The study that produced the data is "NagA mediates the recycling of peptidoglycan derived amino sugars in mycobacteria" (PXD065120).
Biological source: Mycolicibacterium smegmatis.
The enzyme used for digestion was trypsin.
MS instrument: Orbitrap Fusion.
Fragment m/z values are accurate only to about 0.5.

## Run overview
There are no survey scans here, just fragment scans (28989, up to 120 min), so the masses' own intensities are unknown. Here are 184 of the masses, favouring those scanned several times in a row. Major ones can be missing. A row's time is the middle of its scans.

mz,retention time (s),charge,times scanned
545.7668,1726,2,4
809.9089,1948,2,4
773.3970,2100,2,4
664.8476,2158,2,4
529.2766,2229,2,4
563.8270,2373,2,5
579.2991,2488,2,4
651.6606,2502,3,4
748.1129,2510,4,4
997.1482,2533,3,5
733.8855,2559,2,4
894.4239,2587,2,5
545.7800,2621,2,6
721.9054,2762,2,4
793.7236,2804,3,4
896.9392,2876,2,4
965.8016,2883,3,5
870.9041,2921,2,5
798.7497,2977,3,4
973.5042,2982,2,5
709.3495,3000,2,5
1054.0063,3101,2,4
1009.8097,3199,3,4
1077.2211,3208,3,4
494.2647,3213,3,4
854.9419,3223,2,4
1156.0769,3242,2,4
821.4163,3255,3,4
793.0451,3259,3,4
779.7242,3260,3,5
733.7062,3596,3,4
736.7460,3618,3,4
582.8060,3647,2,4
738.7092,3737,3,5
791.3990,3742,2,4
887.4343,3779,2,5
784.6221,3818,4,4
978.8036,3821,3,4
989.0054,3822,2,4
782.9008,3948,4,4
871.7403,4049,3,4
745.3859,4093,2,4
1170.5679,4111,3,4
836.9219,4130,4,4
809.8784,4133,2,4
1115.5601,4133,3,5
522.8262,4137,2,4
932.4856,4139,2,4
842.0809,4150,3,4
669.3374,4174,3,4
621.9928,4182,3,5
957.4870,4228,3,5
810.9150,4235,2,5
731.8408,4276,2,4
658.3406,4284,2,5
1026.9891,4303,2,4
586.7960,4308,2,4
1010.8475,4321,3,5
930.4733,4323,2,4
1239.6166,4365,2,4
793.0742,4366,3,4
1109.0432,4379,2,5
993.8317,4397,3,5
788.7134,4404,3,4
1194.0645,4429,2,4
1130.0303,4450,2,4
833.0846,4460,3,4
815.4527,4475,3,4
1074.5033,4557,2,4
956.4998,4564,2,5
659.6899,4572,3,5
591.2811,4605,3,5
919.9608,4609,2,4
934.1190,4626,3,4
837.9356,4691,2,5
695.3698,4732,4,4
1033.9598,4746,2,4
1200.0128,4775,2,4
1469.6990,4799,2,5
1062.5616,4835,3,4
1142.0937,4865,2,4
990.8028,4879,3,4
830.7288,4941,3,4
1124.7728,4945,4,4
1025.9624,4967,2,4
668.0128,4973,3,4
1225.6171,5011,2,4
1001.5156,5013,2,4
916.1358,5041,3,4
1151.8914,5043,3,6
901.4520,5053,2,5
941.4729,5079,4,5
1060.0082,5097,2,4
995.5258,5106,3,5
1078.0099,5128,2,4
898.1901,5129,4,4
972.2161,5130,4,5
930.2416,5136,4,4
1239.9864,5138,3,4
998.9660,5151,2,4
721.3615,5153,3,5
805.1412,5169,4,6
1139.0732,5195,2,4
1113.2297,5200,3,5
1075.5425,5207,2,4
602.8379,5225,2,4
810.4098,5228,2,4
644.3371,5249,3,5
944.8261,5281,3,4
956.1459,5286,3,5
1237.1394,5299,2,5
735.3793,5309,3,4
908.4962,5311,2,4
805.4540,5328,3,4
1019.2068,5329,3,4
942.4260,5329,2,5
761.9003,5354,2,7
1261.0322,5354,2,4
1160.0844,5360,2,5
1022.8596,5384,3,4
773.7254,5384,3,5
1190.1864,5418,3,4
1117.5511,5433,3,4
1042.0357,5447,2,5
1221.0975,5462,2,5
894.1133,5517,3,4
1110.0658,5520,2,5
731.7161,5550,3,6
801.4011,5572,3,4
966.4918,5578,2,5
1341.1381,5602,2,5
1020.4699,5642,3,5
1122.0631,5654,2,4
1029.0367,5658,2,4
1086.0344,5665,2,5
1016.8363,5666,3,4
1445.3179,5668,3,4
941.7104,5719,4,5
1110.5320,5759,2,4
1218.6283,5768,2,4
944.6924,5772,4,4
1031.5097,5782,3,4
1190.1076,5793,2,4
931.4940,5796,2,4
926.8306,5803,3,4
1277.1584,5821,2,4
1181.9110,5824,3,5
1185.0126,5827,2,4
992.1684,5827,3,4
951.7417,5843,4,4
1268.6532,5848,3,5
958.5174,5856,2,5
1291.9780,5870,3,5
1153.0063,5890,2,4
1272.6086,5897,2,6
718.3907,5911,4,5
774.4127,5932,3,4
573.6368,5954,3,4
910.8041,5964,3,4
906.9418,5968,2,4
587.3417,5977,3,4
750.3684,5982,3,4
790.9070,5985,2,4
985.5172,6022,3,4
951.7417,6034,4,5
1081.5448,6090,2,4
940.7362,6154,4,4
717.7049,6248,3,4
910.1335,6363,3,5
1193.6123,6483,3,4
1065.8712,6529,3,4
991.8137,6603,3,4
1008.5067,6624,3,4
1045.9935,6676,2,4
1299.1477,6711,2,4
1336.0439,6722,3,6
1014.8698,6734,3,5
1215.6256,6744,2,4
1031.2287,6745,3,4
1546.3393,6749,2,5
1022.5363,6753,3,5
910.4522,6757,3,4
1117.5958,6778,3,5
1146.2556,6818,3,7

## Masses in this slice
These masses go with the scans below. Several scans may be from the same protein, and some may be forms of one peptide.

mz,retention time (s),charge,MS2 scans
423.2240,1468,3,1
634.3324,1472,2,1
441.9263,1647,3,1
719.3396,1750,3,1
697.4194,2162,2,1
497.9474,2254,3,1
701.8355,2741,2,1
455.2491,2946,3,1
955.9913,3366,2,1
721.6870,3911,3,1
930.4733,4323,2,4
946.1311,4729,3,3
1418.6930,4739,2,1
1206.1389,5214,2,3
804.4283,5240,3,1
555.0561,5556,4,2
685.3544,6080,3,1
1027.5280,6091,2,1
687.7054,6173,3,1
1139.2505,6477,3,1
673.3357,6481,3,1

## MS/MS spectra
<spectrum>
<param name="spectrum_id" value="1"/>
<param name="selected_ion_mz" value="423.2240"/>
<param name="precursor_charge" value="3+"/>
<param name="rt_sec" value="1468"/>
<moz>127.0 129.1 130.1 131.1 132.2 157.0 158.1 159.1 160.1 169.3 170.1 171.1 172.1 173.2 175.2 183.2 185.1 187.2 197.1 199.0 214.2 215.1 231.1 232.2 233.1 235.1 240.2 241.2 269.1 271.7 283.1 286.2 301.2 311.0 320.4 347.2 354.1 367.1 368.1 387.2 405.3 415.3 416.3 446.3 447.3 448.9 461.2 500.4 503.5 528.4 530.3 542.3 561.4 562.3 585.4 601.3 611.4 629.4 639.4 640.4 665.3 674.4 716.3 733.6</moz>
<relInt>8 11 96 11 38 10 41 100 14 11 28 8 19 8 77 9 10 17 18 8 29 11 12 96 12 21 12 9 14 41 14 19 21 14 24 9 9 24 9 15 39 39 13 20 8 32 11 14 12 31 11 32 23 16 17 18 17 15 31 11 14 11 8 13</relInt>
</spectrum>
Best candidate: REELTPHMVR
Estimated probability: 99%
Protein: Siderophore-interacting protein (MSMEI_2452, I7FBN4)
Peak labels: 175.2 = y1 | 405.3 = y3 | 542.3 = y4 | 271.7 = y4++ | 639.4 = y5 | 320.4 = y5++ | 286.2 = b2 | 415.3 = b3 | 528.4 = b4 | 629.4 = b5 | 269.1 = b2-NH3 | 611.4 = b5-H2O | 129.1 = a1 | 500.4 = a4 | 416.3 = b3 isotope | 640.4 = y5 isotope

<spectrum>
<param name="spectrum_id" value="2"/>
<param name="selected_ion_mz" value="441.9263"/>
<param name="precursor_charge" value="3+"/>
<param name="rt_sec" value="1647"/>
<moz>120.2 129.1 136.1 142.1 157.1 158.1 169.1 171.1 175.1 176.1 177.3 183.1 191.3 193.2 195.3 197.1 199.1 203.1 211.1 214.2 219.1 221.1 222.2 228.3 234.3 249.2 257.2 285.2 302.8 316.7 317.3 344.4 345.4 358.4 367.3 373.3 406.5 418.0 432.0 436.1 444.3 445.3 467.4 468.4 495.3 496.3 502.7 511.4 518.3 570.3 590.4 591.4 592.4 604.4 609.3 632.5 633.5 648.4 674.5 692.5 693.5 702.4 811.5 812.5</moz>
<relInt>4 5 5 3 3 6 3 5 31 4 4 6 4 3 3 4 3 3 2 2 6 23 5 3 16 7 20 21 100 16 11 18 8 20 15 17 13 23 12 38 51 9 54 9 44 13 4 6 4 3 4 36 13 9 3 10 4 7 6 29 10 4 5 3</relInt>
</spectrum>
Best candidate: AGRPIHTFAVVR
Estimated probability: 99%
Protein: Siderophore-interacting protein (MSMEI_2452, I7FBN4)
Peak labels: 175.1 = y1 | 373.3 = y3 | 444.3 = y4 | 591.4 = y5 | 692.5 = y6 | 129.1 = b2 | 285.2 = b3 | 495.3 = b5 | 632.5 = b6 | 316.7 = b6++ | 367.3 = b7++ | 157.1 = y1-H2O | 158.1 = y1-NH3 | 674.5 = y6-H2O | 811.5 = y7-H2O | 406.5 = y7-H2O++ | 358.4 = b7-H2O++ | 432.0 = b8-H2O++ | 257.2 = a3 or y2-NH3 | 467.4 = b9-H2O++ or a5 | 436.1 = precursor-H2O+++ | 120.2 = immonium F | 445.3 = y4 isotope | 496.3 = b5 isotope | 592.4 = y5 isotope | 633.5 = b6 isotope | 693.5 = y6 isotope

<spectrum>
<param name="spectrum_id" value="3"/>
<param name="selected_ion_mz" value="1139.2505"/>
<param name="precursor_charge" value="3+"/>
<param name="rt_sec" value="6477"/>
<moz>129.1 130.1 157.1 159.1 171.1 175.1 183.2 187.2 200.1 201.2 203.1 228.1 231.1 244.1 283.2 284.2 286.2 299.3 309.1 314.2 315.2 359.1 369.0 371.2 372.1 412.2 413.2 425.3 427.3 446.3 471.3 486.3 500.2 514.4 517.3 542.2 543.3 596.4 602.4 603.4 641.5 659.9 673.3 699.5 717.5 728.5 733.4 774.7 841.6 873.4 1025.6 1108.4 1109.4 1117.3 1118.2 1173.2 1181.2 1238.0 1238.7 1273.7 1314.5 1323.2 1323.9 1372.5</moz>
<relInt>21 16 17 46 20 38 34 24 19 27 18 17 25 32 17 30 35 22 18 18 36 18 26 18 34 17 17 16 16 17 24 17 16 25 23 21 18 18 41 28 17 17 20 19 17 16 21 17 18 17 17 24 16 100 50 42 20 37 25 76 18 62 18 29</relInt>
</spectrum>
Best candidate: MVAGWQVVALQPYGGAWLNSWLDRDLGISGR
Estimated probability: 90%
Protein: Probable M18 family aminopeptidase 2 (apeB, I7FLC6)
Peak labels: 175.1 = y1 | 602.4 = y6 | 717.5 = y7 | 873.4 = y8 | 1117.3 = y20++ | 1181.2 = y21++ | 1238.0 = y22++ | 1323.2 = y24++ | 1372.5 = y25++ | 231.1 = b2 | 359.1 = b4 | 673.3 = b6 | 157.1 = y1-H2O | 471.3 = y5-H2O | 699.5 = y7-H2O | 284.2 = b3-H2O | 203.1 = a2 | 517.3 = a5 | 159.1 = immonium W

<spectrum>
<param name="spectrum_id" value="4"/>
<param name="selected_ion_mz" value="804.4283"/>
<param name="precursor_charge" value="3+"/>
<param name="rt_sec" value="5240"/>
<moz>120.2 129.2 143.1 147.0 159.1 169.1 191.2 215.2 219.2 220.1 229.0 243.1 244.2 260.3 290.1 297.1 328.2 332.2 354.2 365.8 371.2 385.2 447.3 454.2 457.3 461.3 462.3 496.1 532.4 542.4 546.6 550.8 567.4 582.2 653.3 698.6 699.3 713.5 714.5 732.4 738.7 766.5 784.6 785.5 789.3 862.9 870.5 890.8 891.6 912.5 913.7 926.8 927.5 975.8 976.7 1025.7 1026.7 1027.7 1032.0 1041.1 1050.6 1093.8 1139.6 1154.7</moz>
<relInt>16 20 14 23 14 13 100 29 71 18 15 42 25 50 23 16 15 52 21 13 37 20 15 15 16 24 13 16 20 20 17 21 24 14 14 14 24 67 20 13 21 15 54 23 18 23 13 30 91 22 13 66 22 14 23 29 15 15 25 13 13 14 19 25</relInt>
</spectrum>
Best candidate: AFIEVAGPDDELELKAPAGVEIK
Estimated probability: 99%
Protein: Siderophore-interacting protein (MSMEI_2452, I7FBN4)
Peak labels: 260.3 = y2 | 713.5 = y7 | 784.6 = y8 | 912.5 = y9 | 1025.7 = y10 | 1154.7 = y11 | 699.3 = y13++ | 926.8 = y18++ | 219.2 = b2 | 332.2 = b3 | 461.3 = b4 | 129.2 = y1-H2O | 766.5 = y8-H2O | 191.2 = a2 | 532.4 = a5 | 120.2 = immonium F | 714.5 = y7 isotope | 913.7 = y9 isotope | 1026.7 = y10 isotope

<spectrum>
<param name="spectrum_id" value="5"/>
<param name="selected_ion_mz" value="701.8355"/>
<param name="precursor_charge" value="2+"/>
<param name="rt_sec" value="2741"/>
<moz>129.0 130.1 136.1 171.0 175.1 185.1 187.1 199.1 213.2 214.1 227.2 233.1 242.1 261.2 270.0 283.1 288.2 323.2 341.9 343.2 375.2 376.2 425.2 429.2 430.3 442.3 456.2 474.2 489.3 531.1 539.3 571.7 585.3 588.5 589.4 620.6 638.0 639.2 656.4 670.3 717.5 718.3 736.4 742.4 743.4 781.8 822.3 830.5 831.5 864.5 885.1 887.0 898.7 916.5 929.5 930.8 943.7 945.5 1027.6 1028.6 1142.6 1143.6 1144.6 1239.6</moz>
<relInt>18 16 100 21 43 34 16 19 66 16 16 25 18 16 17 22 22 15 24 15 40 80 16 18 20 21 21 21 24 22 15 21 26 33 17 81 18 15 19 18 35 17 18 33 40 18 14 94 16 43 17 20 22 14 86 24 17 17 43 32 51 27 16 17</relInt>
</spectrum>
Best candidate: YPDYFEVGREK
Estimated probability: 98%
Protein: UPF0336 protein MSMEG_0948 (MSMEG_0948, A0QR13)
Peak labels: 489.3 = y4 | 588.5 = y5 | 717.5 = y6 | 864.5 = y7 | 1027.6 = y8 | 1142.6 = y9 | 1239.6 = y10 | 620.6 = y10++ | 261.2 = b2 | 376.2 = b3 | 539.3 = b4 | 233.1 = a2 | 589.4 = y5 isotope | 718.3 = y6 isotope | 1028.6 = y8 isotope | 1143.6 = y9 isotope

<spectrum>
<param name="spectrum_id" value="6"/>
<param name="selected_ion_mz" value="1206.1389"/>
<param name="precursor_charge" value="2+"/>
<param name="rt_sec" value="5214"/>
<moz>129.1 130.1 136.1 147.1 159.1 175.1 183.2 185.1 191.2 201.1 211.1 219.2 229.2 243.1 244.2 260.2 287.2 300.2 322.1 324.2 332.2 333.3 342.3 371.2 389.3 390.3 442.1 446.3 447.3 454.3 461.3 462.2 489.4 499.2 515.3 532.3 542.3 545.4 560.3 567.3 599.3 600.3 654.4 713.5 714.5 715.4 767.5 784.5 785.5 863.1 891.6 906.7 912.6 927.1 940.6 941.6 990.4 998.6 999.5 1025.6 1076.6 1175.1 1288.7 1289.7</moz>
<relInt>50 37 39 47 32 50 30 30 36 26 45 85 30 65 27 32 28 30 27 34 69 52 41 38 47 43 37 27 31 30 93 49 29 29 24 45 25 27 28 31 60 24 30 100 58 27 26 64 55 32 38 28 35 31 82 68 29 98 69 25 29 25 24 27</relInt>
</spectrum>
The same neutral mass as scan 4, at another charge and at about the same time. The peaks in common include that scan's b2, b3, b4, y2, y7, y8, y9 and y10.
Best candidate: AFIEVAGPDDELELKAPAGVEIK
Estimated probability: 99%
Protein: Siderophore-interacting protein (MSMEI_2452, I7FBN4)
Peak labels: 147.1 = y1 | 260.2 = y2 | 389.3 = y3 | 545.4 = y5 | 713.5 = y7 | 784.5 = y8 | 912.6 = y9 | 1025.6 = y10 | 219.2 = b2 | 332.2 = b3 | 461.3 = b4 | 560.3 = b5 | 1076.6 = b21++ | 129.1 = y1-H2O | 201.1 = b2-H2O | 542.3 = b5-H2O | 191.2 = a2 | 532.3 = a5 | 767.5 = b8-H2O or y8-NH3 | 714.5 = y7 isotope

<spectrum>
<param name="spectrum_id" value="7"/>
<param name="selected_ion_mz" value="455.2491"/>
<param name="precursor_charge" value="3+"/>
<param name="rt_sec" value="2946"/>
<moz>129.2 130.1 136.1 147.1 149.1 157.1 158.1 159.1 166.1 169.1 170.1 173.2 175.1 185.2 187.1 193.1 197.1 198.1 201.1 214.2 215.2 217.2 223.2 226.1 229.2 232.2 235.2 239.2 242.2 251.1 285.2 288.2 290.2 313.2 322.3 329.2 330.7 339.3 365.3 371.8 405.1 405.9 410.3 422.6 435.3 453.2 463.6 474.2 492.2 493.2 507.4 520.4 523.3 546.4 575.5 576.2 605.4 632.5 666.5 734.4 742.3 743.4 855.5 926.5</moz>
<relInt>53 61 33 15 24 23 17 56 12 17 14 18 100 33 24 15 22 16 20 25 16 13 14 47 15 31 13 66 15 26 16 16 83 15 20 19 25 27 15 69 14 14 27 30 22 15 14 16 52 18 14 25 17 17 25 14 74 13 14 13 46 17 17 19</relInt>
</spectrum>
Best candidate: VPQLAIHLSDDR
Estimated probability: 99%
Protein: Probable M18 family aminopeptidase 2 (apeB, I7FLC6)
Peak labels: 175.1 = y1 | 290.2 = y2 | 405.1 = y3 | 492.2 = y4 | 605.4 = y5 | 742.3 = y6 | 371.8 = y6++ | 855.5 = y7 | 926.5 = y8 | 520.4 = y9++ | 422.6 = y11+++ | 197.1 = b2 | 157.1 = y1-H2O | 474.2 = y4-H2O | 169.1 = a2 | 410.3 = a4 | 493.2 = y4 isotope | 743.4 = y6 isotope

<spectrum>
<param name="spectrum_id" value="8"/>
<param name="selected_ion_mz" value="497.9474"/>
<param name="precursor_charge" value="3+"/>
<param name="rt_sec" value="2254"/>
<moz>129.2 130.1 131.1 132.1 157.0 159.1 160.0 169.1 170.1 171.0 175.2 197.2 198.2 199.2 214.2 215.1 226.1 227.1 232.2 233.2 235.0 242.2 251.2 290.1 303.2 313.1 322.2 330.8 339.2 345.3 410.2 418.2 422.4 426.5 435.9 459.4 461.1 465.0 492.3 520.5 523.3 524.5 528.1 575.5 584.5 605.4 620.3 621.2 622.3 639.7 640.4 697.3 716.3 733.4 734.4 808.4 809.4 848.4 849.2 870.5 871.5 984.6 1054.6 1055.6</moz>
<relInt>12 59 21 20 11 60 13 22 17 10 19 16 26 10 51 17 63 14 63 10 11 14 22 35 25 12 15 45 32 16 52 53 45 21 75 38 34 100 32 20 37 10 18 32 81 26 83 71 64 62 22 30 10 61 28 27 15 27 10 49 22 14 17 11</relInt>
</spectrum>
Compared with scan 7, the neutral mass is about 128.09 Da heavier. Shared peaks include scan 7's b2. Shifted by that mass: scan 7's y1 to 303.2 (y2 here), y2 to 418.2 (y3 here), y4 to 620.3 (y5 here), y5 to 733.4 (y6 here), y6 to 870.5 (y7 here).
Best candidate: VPQLAIHLSDDRK
Estimated probability: 99%
Protein: Probable M18 family aminopeptidase 2 (apeB, I7FLC6)
Peak labels: 303.2 = y2 | 418.2 = y3 | 620.3 = y5 | 733.4 = y6 | 870.5 = y7 | 435.9 = y7++ | 1054.6 = y9 | 528.1 = y9++ | 584.5 = y10++ | 697.3 = y12++ | 465.0 = y12+++ | 197.2 = b2 | 129.2 = y1-H2O | 605.4 = b6-NH3 | 169.1 = a2 | 734.4 = y6 isotope | 871.5 = y7 isotope | 1055.6 = y9 isotope

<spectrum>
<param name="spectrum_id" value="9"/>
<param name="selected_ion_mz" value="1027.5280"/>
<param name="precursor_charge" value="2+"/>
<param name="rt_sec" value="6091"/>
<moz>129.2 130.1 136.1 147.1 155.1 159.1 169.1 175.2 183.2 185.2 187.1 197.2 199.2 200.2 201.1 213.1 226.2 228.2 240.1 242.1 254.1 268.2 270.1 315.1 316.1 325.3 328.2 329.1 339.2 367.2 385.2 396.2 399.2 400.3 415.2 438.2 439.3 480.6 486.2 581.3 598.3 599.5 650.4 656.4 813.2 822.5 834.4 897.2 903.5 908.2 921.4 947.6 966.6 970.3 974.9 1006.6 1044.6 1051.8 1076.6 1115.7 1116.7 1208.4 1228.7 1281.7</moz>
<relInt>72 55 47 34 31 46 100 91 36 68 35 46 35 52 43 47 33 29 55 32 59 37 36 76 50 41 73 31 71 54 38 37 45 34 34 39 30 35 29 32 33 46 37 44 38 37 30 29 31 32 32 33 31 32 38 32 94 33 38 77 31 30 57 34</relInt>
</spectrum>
Best candidate: EC[+57.0215]GHDNLIAPLTFLAVAGR
Estimated probability: 90%
Protein: UPF0336 protein MSMEG_0948 (MSMEG_0948, A0QR13)
Peak labels: 175.2 = y1 | 834.4 = y8 | 947.6 = y9 | 1044.6 = y10 | 1115.7 = y11 | 1228.7 = y12 | 228.2 = y5-H2O++ | 1116.7 = y11 isotope

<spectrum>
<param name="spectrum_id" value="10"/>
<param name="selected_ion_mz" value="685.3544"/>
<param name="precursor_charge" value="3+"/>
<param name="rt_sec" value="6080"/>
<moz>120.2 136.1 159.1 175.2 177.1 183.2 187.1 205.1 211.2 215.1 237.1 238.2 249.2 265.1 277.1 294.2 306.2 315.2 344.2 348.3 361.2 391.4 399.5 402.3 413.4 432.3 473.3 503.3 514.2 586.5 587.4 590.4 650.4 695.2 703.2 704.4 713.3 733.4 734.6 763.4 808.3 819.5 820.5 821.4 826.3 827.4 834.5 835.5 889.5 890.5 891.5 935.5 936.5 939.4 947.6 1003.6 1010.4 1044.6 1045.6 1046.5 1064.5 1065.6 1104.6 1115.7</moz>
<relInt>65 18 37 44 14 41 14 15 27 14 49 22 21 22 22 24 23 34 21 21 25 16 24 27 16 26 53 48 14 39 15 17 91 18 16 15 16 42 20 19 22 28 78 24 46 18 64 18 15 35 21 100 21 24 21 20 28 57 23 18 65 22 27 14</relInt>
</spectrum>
Same neutral mass as scan 9, in a different charge state and at about the same time. The peaks in common include scan 9's y1, y8, y9, y10 and y11.
Best candidate: EC[+57.0215]GHDNLIAPLTFLAVAGR
Estimated probability: 99%
Protein: UPF0336 protein MSMEG_0948 (MSMEG_0948, A0QR13)
Peak labels: 175.2 = y1 | 402.3 = y4 | 473.3 = y5 | 237.1 = y5++ | 586.5 = y6 | 733.4 = y7 | 834.5 = y8 | 947.6 = y9 | 1044.6 = y10 | 1115.7 = y11 | 713.3 = b6 | 826.3 = b7 | 939.4 = b8 | 1010.4 = b9 | 215.1 = y2-NH3 | 695.2 = b6-H2O | 808.3 = b7-H2O | 120.2 = immonium F | 587.4 = y6 isotope | 734.6 = y7 isotope | 827.4 = b7 isotope | 835.5 = y8 isotope | 1045.6 = y10 isotope

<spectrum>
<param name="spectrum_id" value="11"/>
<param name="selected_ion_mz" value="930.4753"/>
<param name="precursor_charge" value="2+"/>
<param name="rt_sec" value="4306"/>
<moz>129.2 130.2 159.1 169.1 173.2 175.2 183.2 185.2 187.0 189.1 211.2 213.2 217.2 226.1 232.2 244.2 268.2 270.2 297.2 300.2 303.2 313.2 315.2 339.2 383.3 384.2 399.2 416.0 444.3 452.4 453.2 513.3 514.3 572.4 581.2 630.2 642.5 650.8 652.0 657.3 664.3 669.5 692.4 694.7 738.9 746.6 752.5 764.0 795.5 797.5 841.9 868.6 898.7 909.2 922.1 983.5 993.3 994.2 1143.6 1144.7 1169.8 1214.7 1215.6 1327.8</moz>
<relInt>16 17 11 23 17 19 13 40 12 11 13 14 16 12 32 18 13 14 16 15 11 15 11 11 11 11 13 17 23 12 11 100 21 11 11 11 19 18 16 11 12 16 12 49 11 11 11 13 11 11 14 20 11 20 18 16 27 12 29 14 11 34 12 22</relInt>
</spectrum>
Best candidate: TAAAFALAC[+57.0215]DQAGVPLQR
Estimated probability: 99%
Protein: Probable M18 family aminopeptidase 2 (apeB, I7FLC6)
Peak labels: 175.2 = y1 | 303.2 = y2 | 513.3 = y4 | 669.5 = y6 | 868.6 = y8 | 983.5 = y9 | 1143.6 = y10 | 572.4 = y10++ | 1214.7 = y11 | 1327.8 = y12 | 173.2 = b2 | 244.2 = b3 | 315.2 = b4 | 226.1 = b3-H2O | 297.2 = b4-H2O | 444.3 = b5-H2O | 514.3 = y4 isotope | 1144.7 = y10 isotope | 1215.6 = y11 isotope

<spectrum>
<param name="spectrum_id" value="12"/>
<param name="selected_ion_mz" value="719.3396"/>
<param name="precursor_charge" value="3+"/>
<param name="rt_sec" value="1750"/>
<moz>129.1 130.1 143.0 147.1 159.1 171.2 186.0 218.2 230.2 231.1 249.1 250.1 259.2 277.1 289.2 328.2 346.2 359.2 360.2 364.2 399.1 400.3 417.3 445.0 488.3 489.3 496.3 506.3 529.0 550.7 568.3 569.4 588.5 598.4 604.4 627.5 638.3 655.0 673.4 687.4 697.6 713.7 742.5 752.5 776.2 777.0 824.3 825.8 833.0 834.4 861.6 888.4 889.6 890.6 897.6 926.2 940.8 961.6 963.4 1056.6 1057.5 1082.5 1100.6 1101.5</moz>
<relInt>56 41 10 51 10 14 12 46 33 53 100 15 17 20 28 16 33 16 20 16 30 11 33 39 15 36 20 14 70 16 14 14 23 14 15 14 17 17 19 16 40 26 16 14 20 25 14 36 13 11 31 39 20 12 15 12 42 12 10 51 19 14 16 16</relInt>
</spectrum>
Best candidate: EFSAAVKDDHPAHFDEAAAK
Estimated probability: 99%
Protein: UPF0336 protein MSMEG_0948 (MSMEG_0948, A0QR13)
Peak labels: 147.1 = y1 | 218.2 = y2 | 289.2 = y3 | 360.2 = y4 | 489.3 = y5 | 604.4 = y6 | 888.4 = y8 | 445.0 = y8++ | 1056.6 = y10 | 529.0 = y10++ | 655.0 = y12++ | 825.8 = y15++ | 861.6 = y16++ | 940.8 = y18++ | 277.1 = b2 | 364.2 = b3 | 506.3 = b5 | 963.4 = b9 | 1100.6 = b10 | 834.4 = b15++ | 129.1 = y1-H2O | 259.2 = b2-H2O | 346.2 = b3-H2O | 488.3 = b5-H2O | 1082.5 = b10-H2O | 249.1 = a2 | 713.7 = precursor-H2O+++ | 889.6 = y8 isotope | 1057.5 = y10 isotope

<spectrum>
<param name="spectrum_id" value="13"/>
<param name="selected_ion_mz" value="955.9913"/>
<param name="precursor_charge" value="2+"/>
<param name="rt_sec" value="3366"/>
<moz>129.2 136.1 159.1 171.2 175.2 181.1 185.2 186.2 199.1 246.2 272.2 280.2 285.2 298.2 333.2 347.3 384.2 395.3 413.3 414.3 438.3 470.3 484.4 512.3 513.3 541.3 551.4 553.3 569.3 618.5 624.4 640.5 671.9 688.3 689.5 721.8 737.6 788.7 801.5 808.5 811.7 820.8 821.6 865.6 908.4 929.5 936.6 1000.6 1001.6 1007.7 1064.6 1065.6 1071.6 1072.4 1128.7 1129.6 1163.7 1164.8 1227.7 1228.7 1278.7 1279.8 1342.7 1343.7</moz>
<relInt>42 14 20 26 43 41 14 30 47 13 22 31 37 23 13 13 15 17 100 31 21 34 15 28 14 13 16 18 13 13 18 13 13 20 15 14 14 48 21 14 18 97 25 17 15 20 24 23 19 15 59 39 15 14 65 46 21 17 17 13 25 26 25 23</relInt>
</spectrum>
Best candidate: TGIPTVDVGAAQLAM[+15.9949]HSAR
Estimated probability: 99%
Protein: Probable M18 family aminopeptidase 2 (apeB, I7FLC6)
Peak labels: 175.2 = y1 | 246.2 = y2 | 333.2 = y3 | 688.3 = y6 | 801.5 = y7 | 929.5 = y8 | 1000.6 = y9 | 1071.6 = y10 | 1128.7 = y11 | 1227.7 = y12 | 1342.7 = y13 | 671.9 = y13++ | 820.8 = y16++ | 159.1 = b2 | 272.2 = b3 | 569.3 = b6 | 551.4 = b6-H2O | 470.3 = y4 or b5 | 1001.6 = y9 isotope | 1129.6 = y11 isotope | 1228.7 = y12 isotope | 1343.7 = y13 isotope

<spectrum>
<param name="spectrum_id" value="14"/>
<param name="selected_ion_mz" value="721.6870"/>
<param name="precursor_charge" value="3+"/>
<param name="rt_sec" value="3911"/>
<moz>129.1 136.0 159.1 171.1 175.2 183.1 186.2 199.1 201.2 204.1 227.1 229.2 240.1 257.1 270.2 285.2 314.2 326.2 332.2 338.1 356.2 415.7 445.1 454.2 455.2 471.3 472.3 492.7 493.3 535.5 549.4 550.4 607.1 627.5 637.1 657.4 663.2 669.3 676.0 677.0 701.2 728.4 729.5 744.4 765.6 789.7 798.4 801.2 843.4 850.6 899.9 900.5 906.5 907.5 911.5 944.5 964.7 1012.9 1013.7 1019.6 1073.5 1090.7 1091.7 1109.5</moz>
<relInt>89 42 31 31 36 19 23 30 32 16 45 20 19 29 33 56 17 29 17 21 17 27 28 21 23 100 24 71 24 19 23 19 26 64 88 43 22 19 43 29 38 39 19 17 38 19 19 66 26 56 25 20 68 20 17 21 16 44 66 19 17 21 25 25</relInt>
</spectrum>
Best candidate: LRDAGYTELAETDAWPAAGR
Estimated probability: 99%
Protein: Probable M18 family aminopeptidase 2 (apeB, I7FLC6)
Peak labels: 175.2 = y1 | 471.3 = y5 | 657.4 = y6 | 728.4 = y7 | 843.4 = y8 | 944.5 = y9 | 1073.5 = y10 | 744.4 = y14++ | 270.2 = b2 | 257.1 = b5++ | 906.5 = b8 | 1019.6 = b9 | 1090.7 = b10 | 285.2 = y3-H2O | 356.2 = y4-H2O | 136.0 = immonium Y | 159.1 = immonium W | 472.3 = y5 isotope | 729.5 = y7 isotope | 907.5 = b8 isotope

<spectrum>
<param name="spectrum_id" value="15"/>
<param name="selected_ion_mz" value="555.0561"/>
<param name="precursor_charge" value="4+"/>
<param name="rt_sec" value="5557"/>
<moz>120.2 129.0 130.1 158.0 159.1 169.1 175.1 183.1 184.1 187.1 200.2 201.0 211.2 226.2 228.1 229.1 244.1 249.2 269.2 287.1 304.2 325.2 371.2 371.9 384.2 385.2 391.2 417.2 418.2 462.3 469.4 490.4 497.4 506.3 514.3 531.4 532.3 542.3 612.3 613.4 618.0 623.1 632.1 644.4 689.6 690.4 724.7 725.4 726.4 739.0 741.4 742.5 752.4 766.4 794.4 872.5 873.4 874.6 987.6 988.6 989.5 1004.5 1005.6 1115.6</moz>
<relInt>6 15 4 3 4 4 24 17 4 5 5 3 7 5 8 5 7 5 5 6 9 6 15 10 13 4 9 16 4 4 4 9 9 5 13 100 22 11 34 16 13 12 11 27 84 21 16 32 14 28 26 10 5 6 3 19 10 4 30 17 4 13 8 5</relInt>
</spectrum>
Best candidate: RVQLDLFDKFDVPINLER
Estimated probability: 99%
Protein: UPF0336 protein MSMEG_0948 (MSMEG_0948, A0QR13)
Peak labels: 175.1 = y1 | 304.2 = y2 | 417.2 = y3 | 531.4 = y4 | 644.4 = y5 | 741.4 = y6 | 371.2 = y6++ | 384.2 = b3 | 497.4 = b4 | 249.2 = b4++ | 612.3 = b5 | 725.4 = b6 | 872.5 = b7 | 987.6 = b8 | 1115.6 = b9 | 632.1 = b10++ | 689.6 = b11++ | 739.0 = b12++ | 158.0 = y1-NH3 | 287.1 = y2-NH3 | 514.3 = y4-NH3 | 794.4 = y13-H2O++ | 623.1 = b10-H2O++ | 228.1 = a2 | 129.0 = a1 or b2++ | 120.2 = immonium F | 385.2 = b3 isotope | 418.2 = y3 isotope | 532.3 = y4 isotope | 613.4 = b5 isotope | 726.4 = b6 isotope | 742.5 = y6 isotope | 873.4 = b7 isotope | 988.6 = b8 isotope

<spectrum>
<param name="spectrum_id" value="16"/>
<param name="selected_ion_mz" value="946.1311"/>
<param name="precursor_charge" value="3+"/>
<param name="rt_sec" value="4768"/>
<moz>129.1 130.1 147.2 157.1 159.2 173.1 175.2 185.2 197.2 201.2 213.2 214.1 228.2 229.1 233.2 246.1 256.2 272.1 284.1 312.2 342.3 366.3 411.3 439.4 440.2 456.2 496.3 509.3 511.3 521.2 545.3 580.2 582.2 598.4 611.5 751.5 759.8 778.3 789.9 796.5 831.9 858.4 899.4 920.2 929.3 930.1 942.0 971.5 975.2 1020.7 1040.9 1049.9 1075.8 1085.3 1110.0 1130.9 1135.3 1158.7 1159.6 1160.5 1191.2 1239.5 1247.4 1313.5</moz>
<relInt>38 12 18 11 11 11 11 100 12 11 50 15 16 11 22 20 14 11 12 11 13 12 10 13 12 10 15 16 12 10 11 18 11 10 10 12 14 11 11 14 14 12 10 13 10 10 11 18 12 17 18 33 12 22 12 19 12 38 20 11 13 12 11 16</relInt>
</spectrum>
Best candidate: LVLGGNNAGSGTGFGTFKPSEFSDSYVK
Estimated probability: 90%
Protein: Siderophore-interacting protein (MSMEI_2452, I7FBN4)
Peak labels: 147.2 = y1 | 246.1 = y2 | 496.3 = y4 | 611.5 = y5 | 1158.7 = y10 | 1049.9 = y20++ | 1085.3 = y21++ | 213.2 = b2 | 129.1 = y1-H2O | 228.2 = y2-H2O | 185.2 = a2 | 796.5 = b9 or y14++ | 1159.6 = y10 isotope

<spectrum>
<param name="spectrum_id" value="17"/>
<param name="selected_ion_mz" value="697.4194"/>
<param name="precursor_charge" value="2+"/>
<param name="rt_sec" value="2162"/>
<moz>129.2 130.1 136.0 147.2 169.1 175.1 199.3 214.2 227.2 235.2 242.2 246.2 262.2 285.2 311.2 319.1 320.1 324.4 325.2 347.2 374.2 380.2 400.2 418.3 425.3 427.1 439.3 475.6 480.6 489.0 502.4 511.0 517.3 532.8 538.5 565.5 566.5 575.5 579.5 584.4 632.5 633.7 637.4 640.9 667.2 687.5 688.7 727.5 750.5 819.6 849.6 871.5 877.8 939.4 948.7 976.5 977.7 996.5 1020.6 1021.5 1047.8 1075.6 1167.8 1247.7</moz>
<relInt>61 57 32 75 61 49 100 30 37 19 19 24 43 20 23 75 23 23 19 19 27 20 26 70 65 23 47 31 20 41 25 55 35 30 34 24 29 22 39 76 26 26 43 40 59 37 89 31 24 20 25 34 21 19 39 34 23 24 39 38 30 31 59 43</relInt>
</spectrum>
Best candidate: LIFHRPIVVGDK
Estimated probability: 99%
Protein: UPF0336 protein MSMEG_0948 (MSMEG_0948, A0QR13)
Peak labels: 147.2 = y1 | 262.2 = y2 | 319.1 = y3 | 418.3 = y4 | 517.3 = y5 | 727.5 = y7 | 1020.6 = y9 | 511.0 = y9++ | 1167.8 = y10 | 584.4 = y10++ | 640.9 = y11++ | 227.2 = b2 | 374.2 = b3 | 667.2 = b5 | 877.8 = b7 | 976.5 = b8 | 489.0 = b8++ | 1075.6 = b9 | 538.5 = b9++ | 1247.7 = b11 | 129.2 = y1-H2O | 400.2 = y4-H2O | 575.5 = y10-H2O++ | 199.3 = a2 | 849.6 = a7 | 688.7 = precursor-H2O++

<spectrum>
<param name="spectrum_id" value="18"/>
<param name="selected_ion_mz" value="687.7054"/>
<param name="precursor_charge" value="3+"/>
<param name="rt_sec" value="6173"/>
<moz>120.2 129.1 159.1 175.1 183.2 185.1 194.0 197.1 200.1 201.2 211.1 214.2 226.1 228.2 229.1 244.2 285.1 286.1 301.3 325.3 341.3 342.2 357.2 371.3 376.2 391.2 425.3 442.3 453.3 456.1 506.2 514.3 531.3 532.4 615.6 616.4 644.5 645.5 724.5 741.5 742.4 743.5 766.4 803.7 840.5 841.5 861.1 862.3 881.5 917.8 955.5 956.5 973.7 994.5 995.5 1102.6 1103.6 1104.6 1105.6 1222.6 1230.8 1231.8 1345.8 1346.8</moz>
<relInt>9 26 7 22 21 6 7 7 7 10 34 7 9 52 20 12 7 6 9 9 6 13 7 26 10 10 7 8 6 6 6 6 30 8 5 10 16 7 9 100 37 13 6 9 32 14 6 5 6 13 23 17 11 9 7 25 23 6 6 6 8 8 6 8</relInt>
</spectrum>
Against scan 15, the neutral mass is about 156.10 Da lighter. Recurring here: scan 15's y1, y4, y5, y6 and y6++. Shifted by that mass: that scan's b3 to 228.2 (b2 here), b4 to 341.3 (b3 here), b5 to 456.1 (b4 here).
Best candidate: VQLDLFDKFDVPINLER
Estimated probability: 99%
Protein: UPF0336 protein MSMEG_0948 (MSMEG_0948, A0QR13)
Peak labels: 175.1 = y1 | 531.3 = y4 | 644.5 = y5 | 741.5 = y6 | 371.3 = y6++ | 840.5 = y7 | 955.5 = y8 | 1102.6 = y9 | 1230.8 = y10 | 1345.8 = y11 | 803.7 = y13++ | 861.1 = y14++ | 917.8 = y15++ | 228.2 = b2 | 341.3 = b3 | 456.1 = b4 | 514.3 = y4-NH3 | 724.5 = y6-NH3 | 211.1 = b2-NH3 | 200.1 = a2 | 120.2 = immonium F | 532.4 = y4 isotope | 645.5 = y5 isotope | 742.4 = y6 isotope | 841.5 = y7 isotope | 956.5 = y8 isotope

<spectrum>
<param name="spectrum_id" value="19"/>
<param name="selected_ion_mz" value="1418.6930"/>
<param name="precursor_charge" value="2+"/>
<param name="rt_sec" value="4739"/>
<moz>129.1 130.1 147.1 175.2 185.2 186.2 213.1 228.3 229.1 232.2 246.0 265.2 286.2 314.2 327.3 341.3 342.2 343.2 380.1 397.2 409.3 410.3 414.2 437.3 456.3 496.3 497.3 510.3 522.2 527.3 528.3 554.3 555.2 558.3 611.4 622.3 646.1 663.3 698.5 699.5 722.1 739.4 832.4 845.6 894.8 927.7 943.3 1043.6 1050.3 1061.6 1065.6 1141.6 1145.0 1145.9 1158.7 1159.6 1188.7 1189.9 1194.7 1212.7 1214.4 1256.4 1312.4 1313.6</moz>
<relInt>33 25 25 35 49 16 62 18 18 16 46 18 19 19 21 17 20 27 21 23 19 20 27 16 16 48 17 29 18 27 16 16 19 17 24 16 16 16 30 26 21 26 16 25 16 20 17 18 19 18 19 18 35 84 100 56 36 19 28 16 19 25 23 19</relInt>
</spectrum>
The same neutral mass as scan 16, in a different charge state and at about the same time. The peaks in common include scan 16's b2, y1, y2, y4, y5 and y10.
Best candidate: LVLGGNNAGSGTGFGTFKPSEFSDSYVK
Estimated probability: 90%
Protein: Siderophore-interacting protein (MSMEI_2452, I7FBN4)
Peak labels: 147.1 = y1 | 246.0 = y2 | 409.3 = y3 | 496.3 = y4 | 611.4 = y5 | 698.5 = y6 | 845.6 = y7 | 1061.6 = y9 | 1158.7 = y10 | 1256.4 = y25++ | 213.1 = b2 | 554.3 = b6 | 739.4 = b8 | 129.1 = y1-H2O | 228.3 = y2-H2O | 1141.6 = y10-NH3 | 185.2 = a2 | 497.3 = y4 isotope | 1159.6 = y10 isotope

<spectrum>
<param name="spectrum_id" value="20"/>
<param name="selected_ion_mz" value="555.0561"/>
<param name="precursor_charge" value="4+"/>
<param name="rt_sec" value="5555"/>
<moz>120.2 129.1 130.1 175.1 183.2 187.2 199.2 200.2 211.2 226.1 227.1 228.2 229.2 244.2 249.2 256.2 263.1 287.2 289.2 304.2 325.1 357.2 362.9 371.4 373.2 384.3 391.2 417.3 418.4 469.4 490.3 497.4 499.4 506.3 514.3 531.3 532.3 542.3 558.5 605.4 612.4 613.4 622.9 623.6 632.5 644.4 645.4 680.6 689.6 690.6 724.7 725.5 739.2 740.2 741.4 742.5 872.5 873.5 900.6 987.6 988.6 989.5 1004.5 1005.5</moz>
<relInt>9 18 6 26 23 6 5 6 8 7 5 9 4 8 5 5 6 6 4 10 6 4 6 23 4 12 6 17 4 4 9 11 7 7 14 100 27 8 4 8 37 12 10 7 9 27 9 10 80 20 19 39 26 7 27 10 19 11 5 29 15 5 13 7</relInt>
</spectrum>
The same precursor as scan 15 and at about the same time. Shared peaks include scan 15's b12++, y1, y2, y3, y4, y5, y6 and y6++.
Best candidate: RVQLDLFDKFDVPINLER
Estimated probability: 99%
Protein: UPF0336 protein MSMEG_0948 (MSMEG_0948, A0QR13)
Peak labels: 175.1 = y1 | 304.2 = y2 | 417.3 = y3 | 531.3 = y4 | 644.4 = y5 | 741.4 = y6 | 371.4 = y6++ | 256.2 = b2 | 384.3 = b3 | 497.4 = b4 | 249.2 = b4++ | 612.4 = b5 | 725.5 = b6 | 872.5 = b7 | 987.6 = b8 | 558.5 = b9++ | 689.6 = b11++ | 739.2 = b12++ | 287.2 = y2-NH3 | 514.3 = y4-NH3 | 622.9 = b10-H2O++ | 680.6 = b11-H2O++ | 129.1 = a1 | 228.2 = a2 | 120.2 = immonium F | 418.4 = y3 isotope | 532.3 = y4 isotope | 613.4 = b5 isotope | 645.4 = y5 isotope | 742.5 = y6 isotope | 873.5 = b7 isotope | 988.6 = b8 isotope

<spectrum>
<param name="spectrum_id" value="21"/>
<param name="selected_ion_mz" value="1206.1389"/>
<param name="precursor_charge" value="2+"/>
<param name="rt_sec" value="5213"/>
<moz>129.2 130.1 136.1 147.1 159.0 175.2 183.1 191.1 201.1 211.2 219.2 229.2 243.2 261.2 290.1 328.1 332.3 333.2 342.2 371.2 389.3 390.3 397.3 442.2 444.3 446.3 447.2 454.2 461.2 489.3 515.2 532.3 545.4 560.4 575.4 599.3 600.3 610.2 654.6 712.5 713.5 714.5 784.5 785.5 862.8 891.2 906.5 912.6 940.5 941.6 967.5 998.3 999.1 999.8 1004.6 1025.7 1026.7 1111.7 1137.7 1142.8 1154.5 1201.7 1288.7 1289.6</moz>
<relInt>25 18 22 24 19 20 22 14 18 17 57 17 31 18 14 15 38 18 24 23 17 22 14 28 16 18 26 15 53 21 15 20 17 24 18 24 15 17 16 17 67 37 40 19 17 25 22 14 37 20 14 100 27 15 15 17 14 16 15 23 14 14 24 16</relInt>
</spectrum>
The same precursor as scan 6 and at about the same time. Shared peaks include that scan's b5, y1, y3, y5, y7, y8, y9 and y10.
Best candidate: AFIEVAGPDDELELKAPAGVEIK
Estimated probability: 99%
Protein: Siderophore-interacting protein (MSMEI_2452, I7FBN4)
Peak labels: 147.1 = y1 | 389.3 = y3 | 545.4 = y5 | 713.5 = y7 | 784.5 = y8 | 912.6 = y9 | 1025.7 = y10 | 862.8 = y16++ | 891.2 = y17++ | 219.2 = b2 | 332.3 = b3 | 461.2 = b4 | 560.4 = b5 | 785.5 = b8 | 129.2 = y1-H2O | 243.2 = y2-NH3 | 371.2 = y3-H2O | 599.3 = y6-NH3 | 1137.7 = y11-NH3 | 201.1 = b2-H2O | 191.1 = a2 | 532.3 = a5 | 714.5 = y7 isotope | 1026.7 = y10 isotope

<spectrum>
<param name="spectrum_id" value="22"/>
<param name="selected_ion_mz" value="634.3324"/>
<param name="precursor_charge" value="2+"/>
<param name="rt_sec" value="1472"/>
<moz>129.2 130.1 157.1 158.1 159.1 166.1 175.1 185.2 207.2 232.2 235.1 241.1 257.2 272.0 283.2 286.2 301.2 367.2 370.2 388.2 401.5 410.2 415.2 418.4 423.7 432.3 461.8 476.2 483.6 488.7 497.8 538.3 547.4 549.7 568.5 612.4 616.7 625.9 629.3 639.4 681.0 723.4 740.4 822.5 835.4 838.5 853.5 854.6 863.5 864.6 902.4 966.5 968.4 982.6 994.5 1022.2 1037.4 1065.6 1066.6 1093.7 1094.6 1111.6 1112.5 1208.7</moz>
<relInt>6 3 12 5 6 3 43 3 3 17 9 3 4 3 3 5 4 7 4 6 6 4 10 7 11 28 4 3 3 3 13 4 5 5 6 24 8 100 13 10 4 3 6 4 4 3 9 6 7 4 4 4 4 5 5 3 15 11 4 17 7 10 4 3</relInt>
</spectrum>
The same neutral mass as scan 1, in a different charge state and at about the same time. Recurring here: that scan's b2, b3, b5, y1 and y5.
Best candidate: REELTPHMVR
Estimated probability: 99%
Protein: Siderophore-interacting protein (MSMEI_2452, I7FBN4)
Peak labels: 175.1 = y1 | 639.4 = y5 | 740.4 = y6 | 853.5 = y7 | 982.6 = y8 | 1111.6 = y9 | 286.2 = b2 | 415.2 = b3 | 629.3 = b5 | 863.5 = b7 | 432.3 = b7++ | 994.5 = b8 | 497.8 = b8++ | 1093.7 = b9 | 157.1 = y1-H2O | 257.2 = y2-NH3 | 388.2 = y3-NH3 | 723.4 = y6-NH3 | 612.4 = b5-NH3 | 129.2 = a1 | 966.5 = a8 | 1065.6 = a9 | 854.6 = y7 isotope | 864.6 = b7 isotope | 1112.5 = y9 isotope

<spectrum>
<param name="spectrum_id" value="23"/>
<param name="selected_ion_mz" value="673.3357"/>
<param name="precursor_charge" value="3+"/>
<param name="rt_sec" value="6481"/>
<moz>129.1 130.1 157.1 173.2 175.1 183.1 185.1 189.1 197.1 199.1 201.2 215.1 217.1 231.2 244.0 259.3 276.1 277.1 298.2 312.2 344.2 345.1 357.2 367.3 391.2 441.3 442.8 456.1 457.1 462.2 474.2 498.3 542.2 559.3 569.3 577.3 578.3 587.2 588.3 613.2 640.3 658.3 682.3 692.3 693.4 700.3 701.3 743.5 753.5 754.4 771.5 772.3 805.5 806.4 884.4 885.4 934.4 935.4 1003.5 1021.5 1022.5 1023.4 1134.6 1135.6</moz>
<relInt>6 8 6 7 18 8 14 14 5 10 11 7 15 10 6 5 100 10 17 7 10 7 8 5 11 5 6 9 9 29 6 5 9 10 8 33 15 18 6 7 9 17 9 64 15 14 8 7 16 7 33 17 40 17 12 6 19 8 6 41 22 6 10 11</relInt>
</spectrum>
Best candidate: AGDTELIAILSELDDADTR
Estimated probability: 99%
Protein: Porphobilinogen deaminase (hemC, A0QR18)
Peak labels: 175.1 = y1 | 276.1 = y2 | 391.2 = y3 | 462.2 = y4 | 577.3 = y5 | 692.3 = y6 | 934.4 = y8 | 1021.5 = y9 | 1134.6 = y10 | 129.1 = b2 | 244.0 = b3 | 474.2 = b5 | 587.2 = b6 | 700.3 = b7 | 771.5 = b8 | 884.4 = b9 | 442.8 = b9++ | 157.1 = y1-H2O | 1003.5 = y9-H2O | 456.1 = b5-H2O | 569.3 = b6-H2O | 682.3 = b7-H2O | 753.5 = b8-H2O | 743.5 = a8 | 805.5 = y7 or b16-H2O++ | 578.3 = y5 isotope | 588.3 = b6 isotope | 693.4 = y6 isotope | 701.3 = b7 isotope | 754.4 = b8-H2O isotope | 772.3 = b8 isotope | 885.4 = b9 isotope | 935.4 = y8 isotope | 1022.5 = y9 isotope

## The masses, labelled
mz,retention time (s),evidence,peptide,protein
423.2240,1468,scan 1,REELTPHMVR,Siderophore-interacting protein (I7FBN4)
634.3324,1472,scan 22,REELTPHMVR,Siderophore-interacting protein (I7FBN4)
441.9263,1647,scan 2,AGRPIHTFAVVR,Siderophore-interacting protein (I7FBN4)
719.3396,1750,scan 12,EFSAAVKDDHPAHFDEAAAK,UPF0336 protein MSMEG_0948 (A0QR13)
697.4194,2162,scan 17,LIFHRPIVVGDK,UPF0336 protein MSMEG_0948 (A0QR13)
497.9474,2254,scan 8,VPQLAIHLSDDRK,apeB
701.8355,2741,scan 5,YPDYFEVGREK,UPF0336 protein MSMEG_0948 (A0QR13)
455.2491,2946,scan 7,VPQLAIHLSDDR,apeB
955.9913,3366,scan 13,TGIPTVDVGAAQLAM[+15.9949]HSAR,apeB
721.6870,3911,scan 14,LRDAGYTELAETDAWPAAGR,apeB
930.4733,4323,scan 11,TAAAFALAC[+57.0215]DQAGVPLQR,apeB
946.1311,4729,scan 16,LVLGGNNAGSGTGFGTFKPSEFSDSYVK,Siderophore-interacting protein (I7FBN4)
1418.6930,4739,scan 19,LVLGGNNAGSGTGFGTFKPSEFSDSYVK,Siderophore-interacting protein (I7FBN4)
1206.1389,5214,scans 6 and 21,AFIEVAGPDDELELKAPAGVEIK,Siderophore-interacting protein (I7FBN4)
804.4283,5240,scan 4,AFIEVAGPDDELELKAPAGVEIK,Siderophore-interacting protein (I7FBN4)
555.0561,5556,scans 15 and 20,RVQLDLFDKFDVPINLER,UPF0336 protein MSMEG_0948 (A0QR13)
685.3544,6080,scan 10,EC[+57.0215]GHDNLIAPLTFLAVAGR,UPF0336 protein MSMEG_0948 (A0QR13)
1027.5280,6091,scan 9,EC[+57.0215]GHDNLIAPLTFLAVAGR,UPF0336 protein MSMEG_0948 (A0QR13)
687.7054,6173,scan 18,VQLDLFDKFDVPINLER,UPF0336 protein MSMEG_0948 (A0QR13)
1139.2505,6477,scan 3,MVAGWQVVALQPYGGAWLNSWLDRDLGISGR,apeB
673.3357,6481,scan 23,AGDTELIAILSELDDADTR,hemC

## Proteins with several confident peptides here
- Scans 1, 2, 4, 6, 16, 19, 21 and 22: 4 peptides of Siderophore-interacting protein (MSMEI_2452, I7FBN4). These scans cover residues 2-51 and 170-192 of its 290 residues.
- Scans 3, 7, 8, 11, 13 and 14: 6 peptides of Probable M18 family aminopeptidase 2 (apeB, I7FLC6). These scans cover residues 29-48, 91-121, 147-159, 343-360 and 381-399 of its 421 residues.
- Scans 5, 9, 10, 12, 15, 17, 18 and 20: 6 peptides of UPF0336 protein MSMEG_0948 (MSMEG_0948, A0QR13). These scans cover residues 14-24, 27-83 and 91-102 of its 177 residues.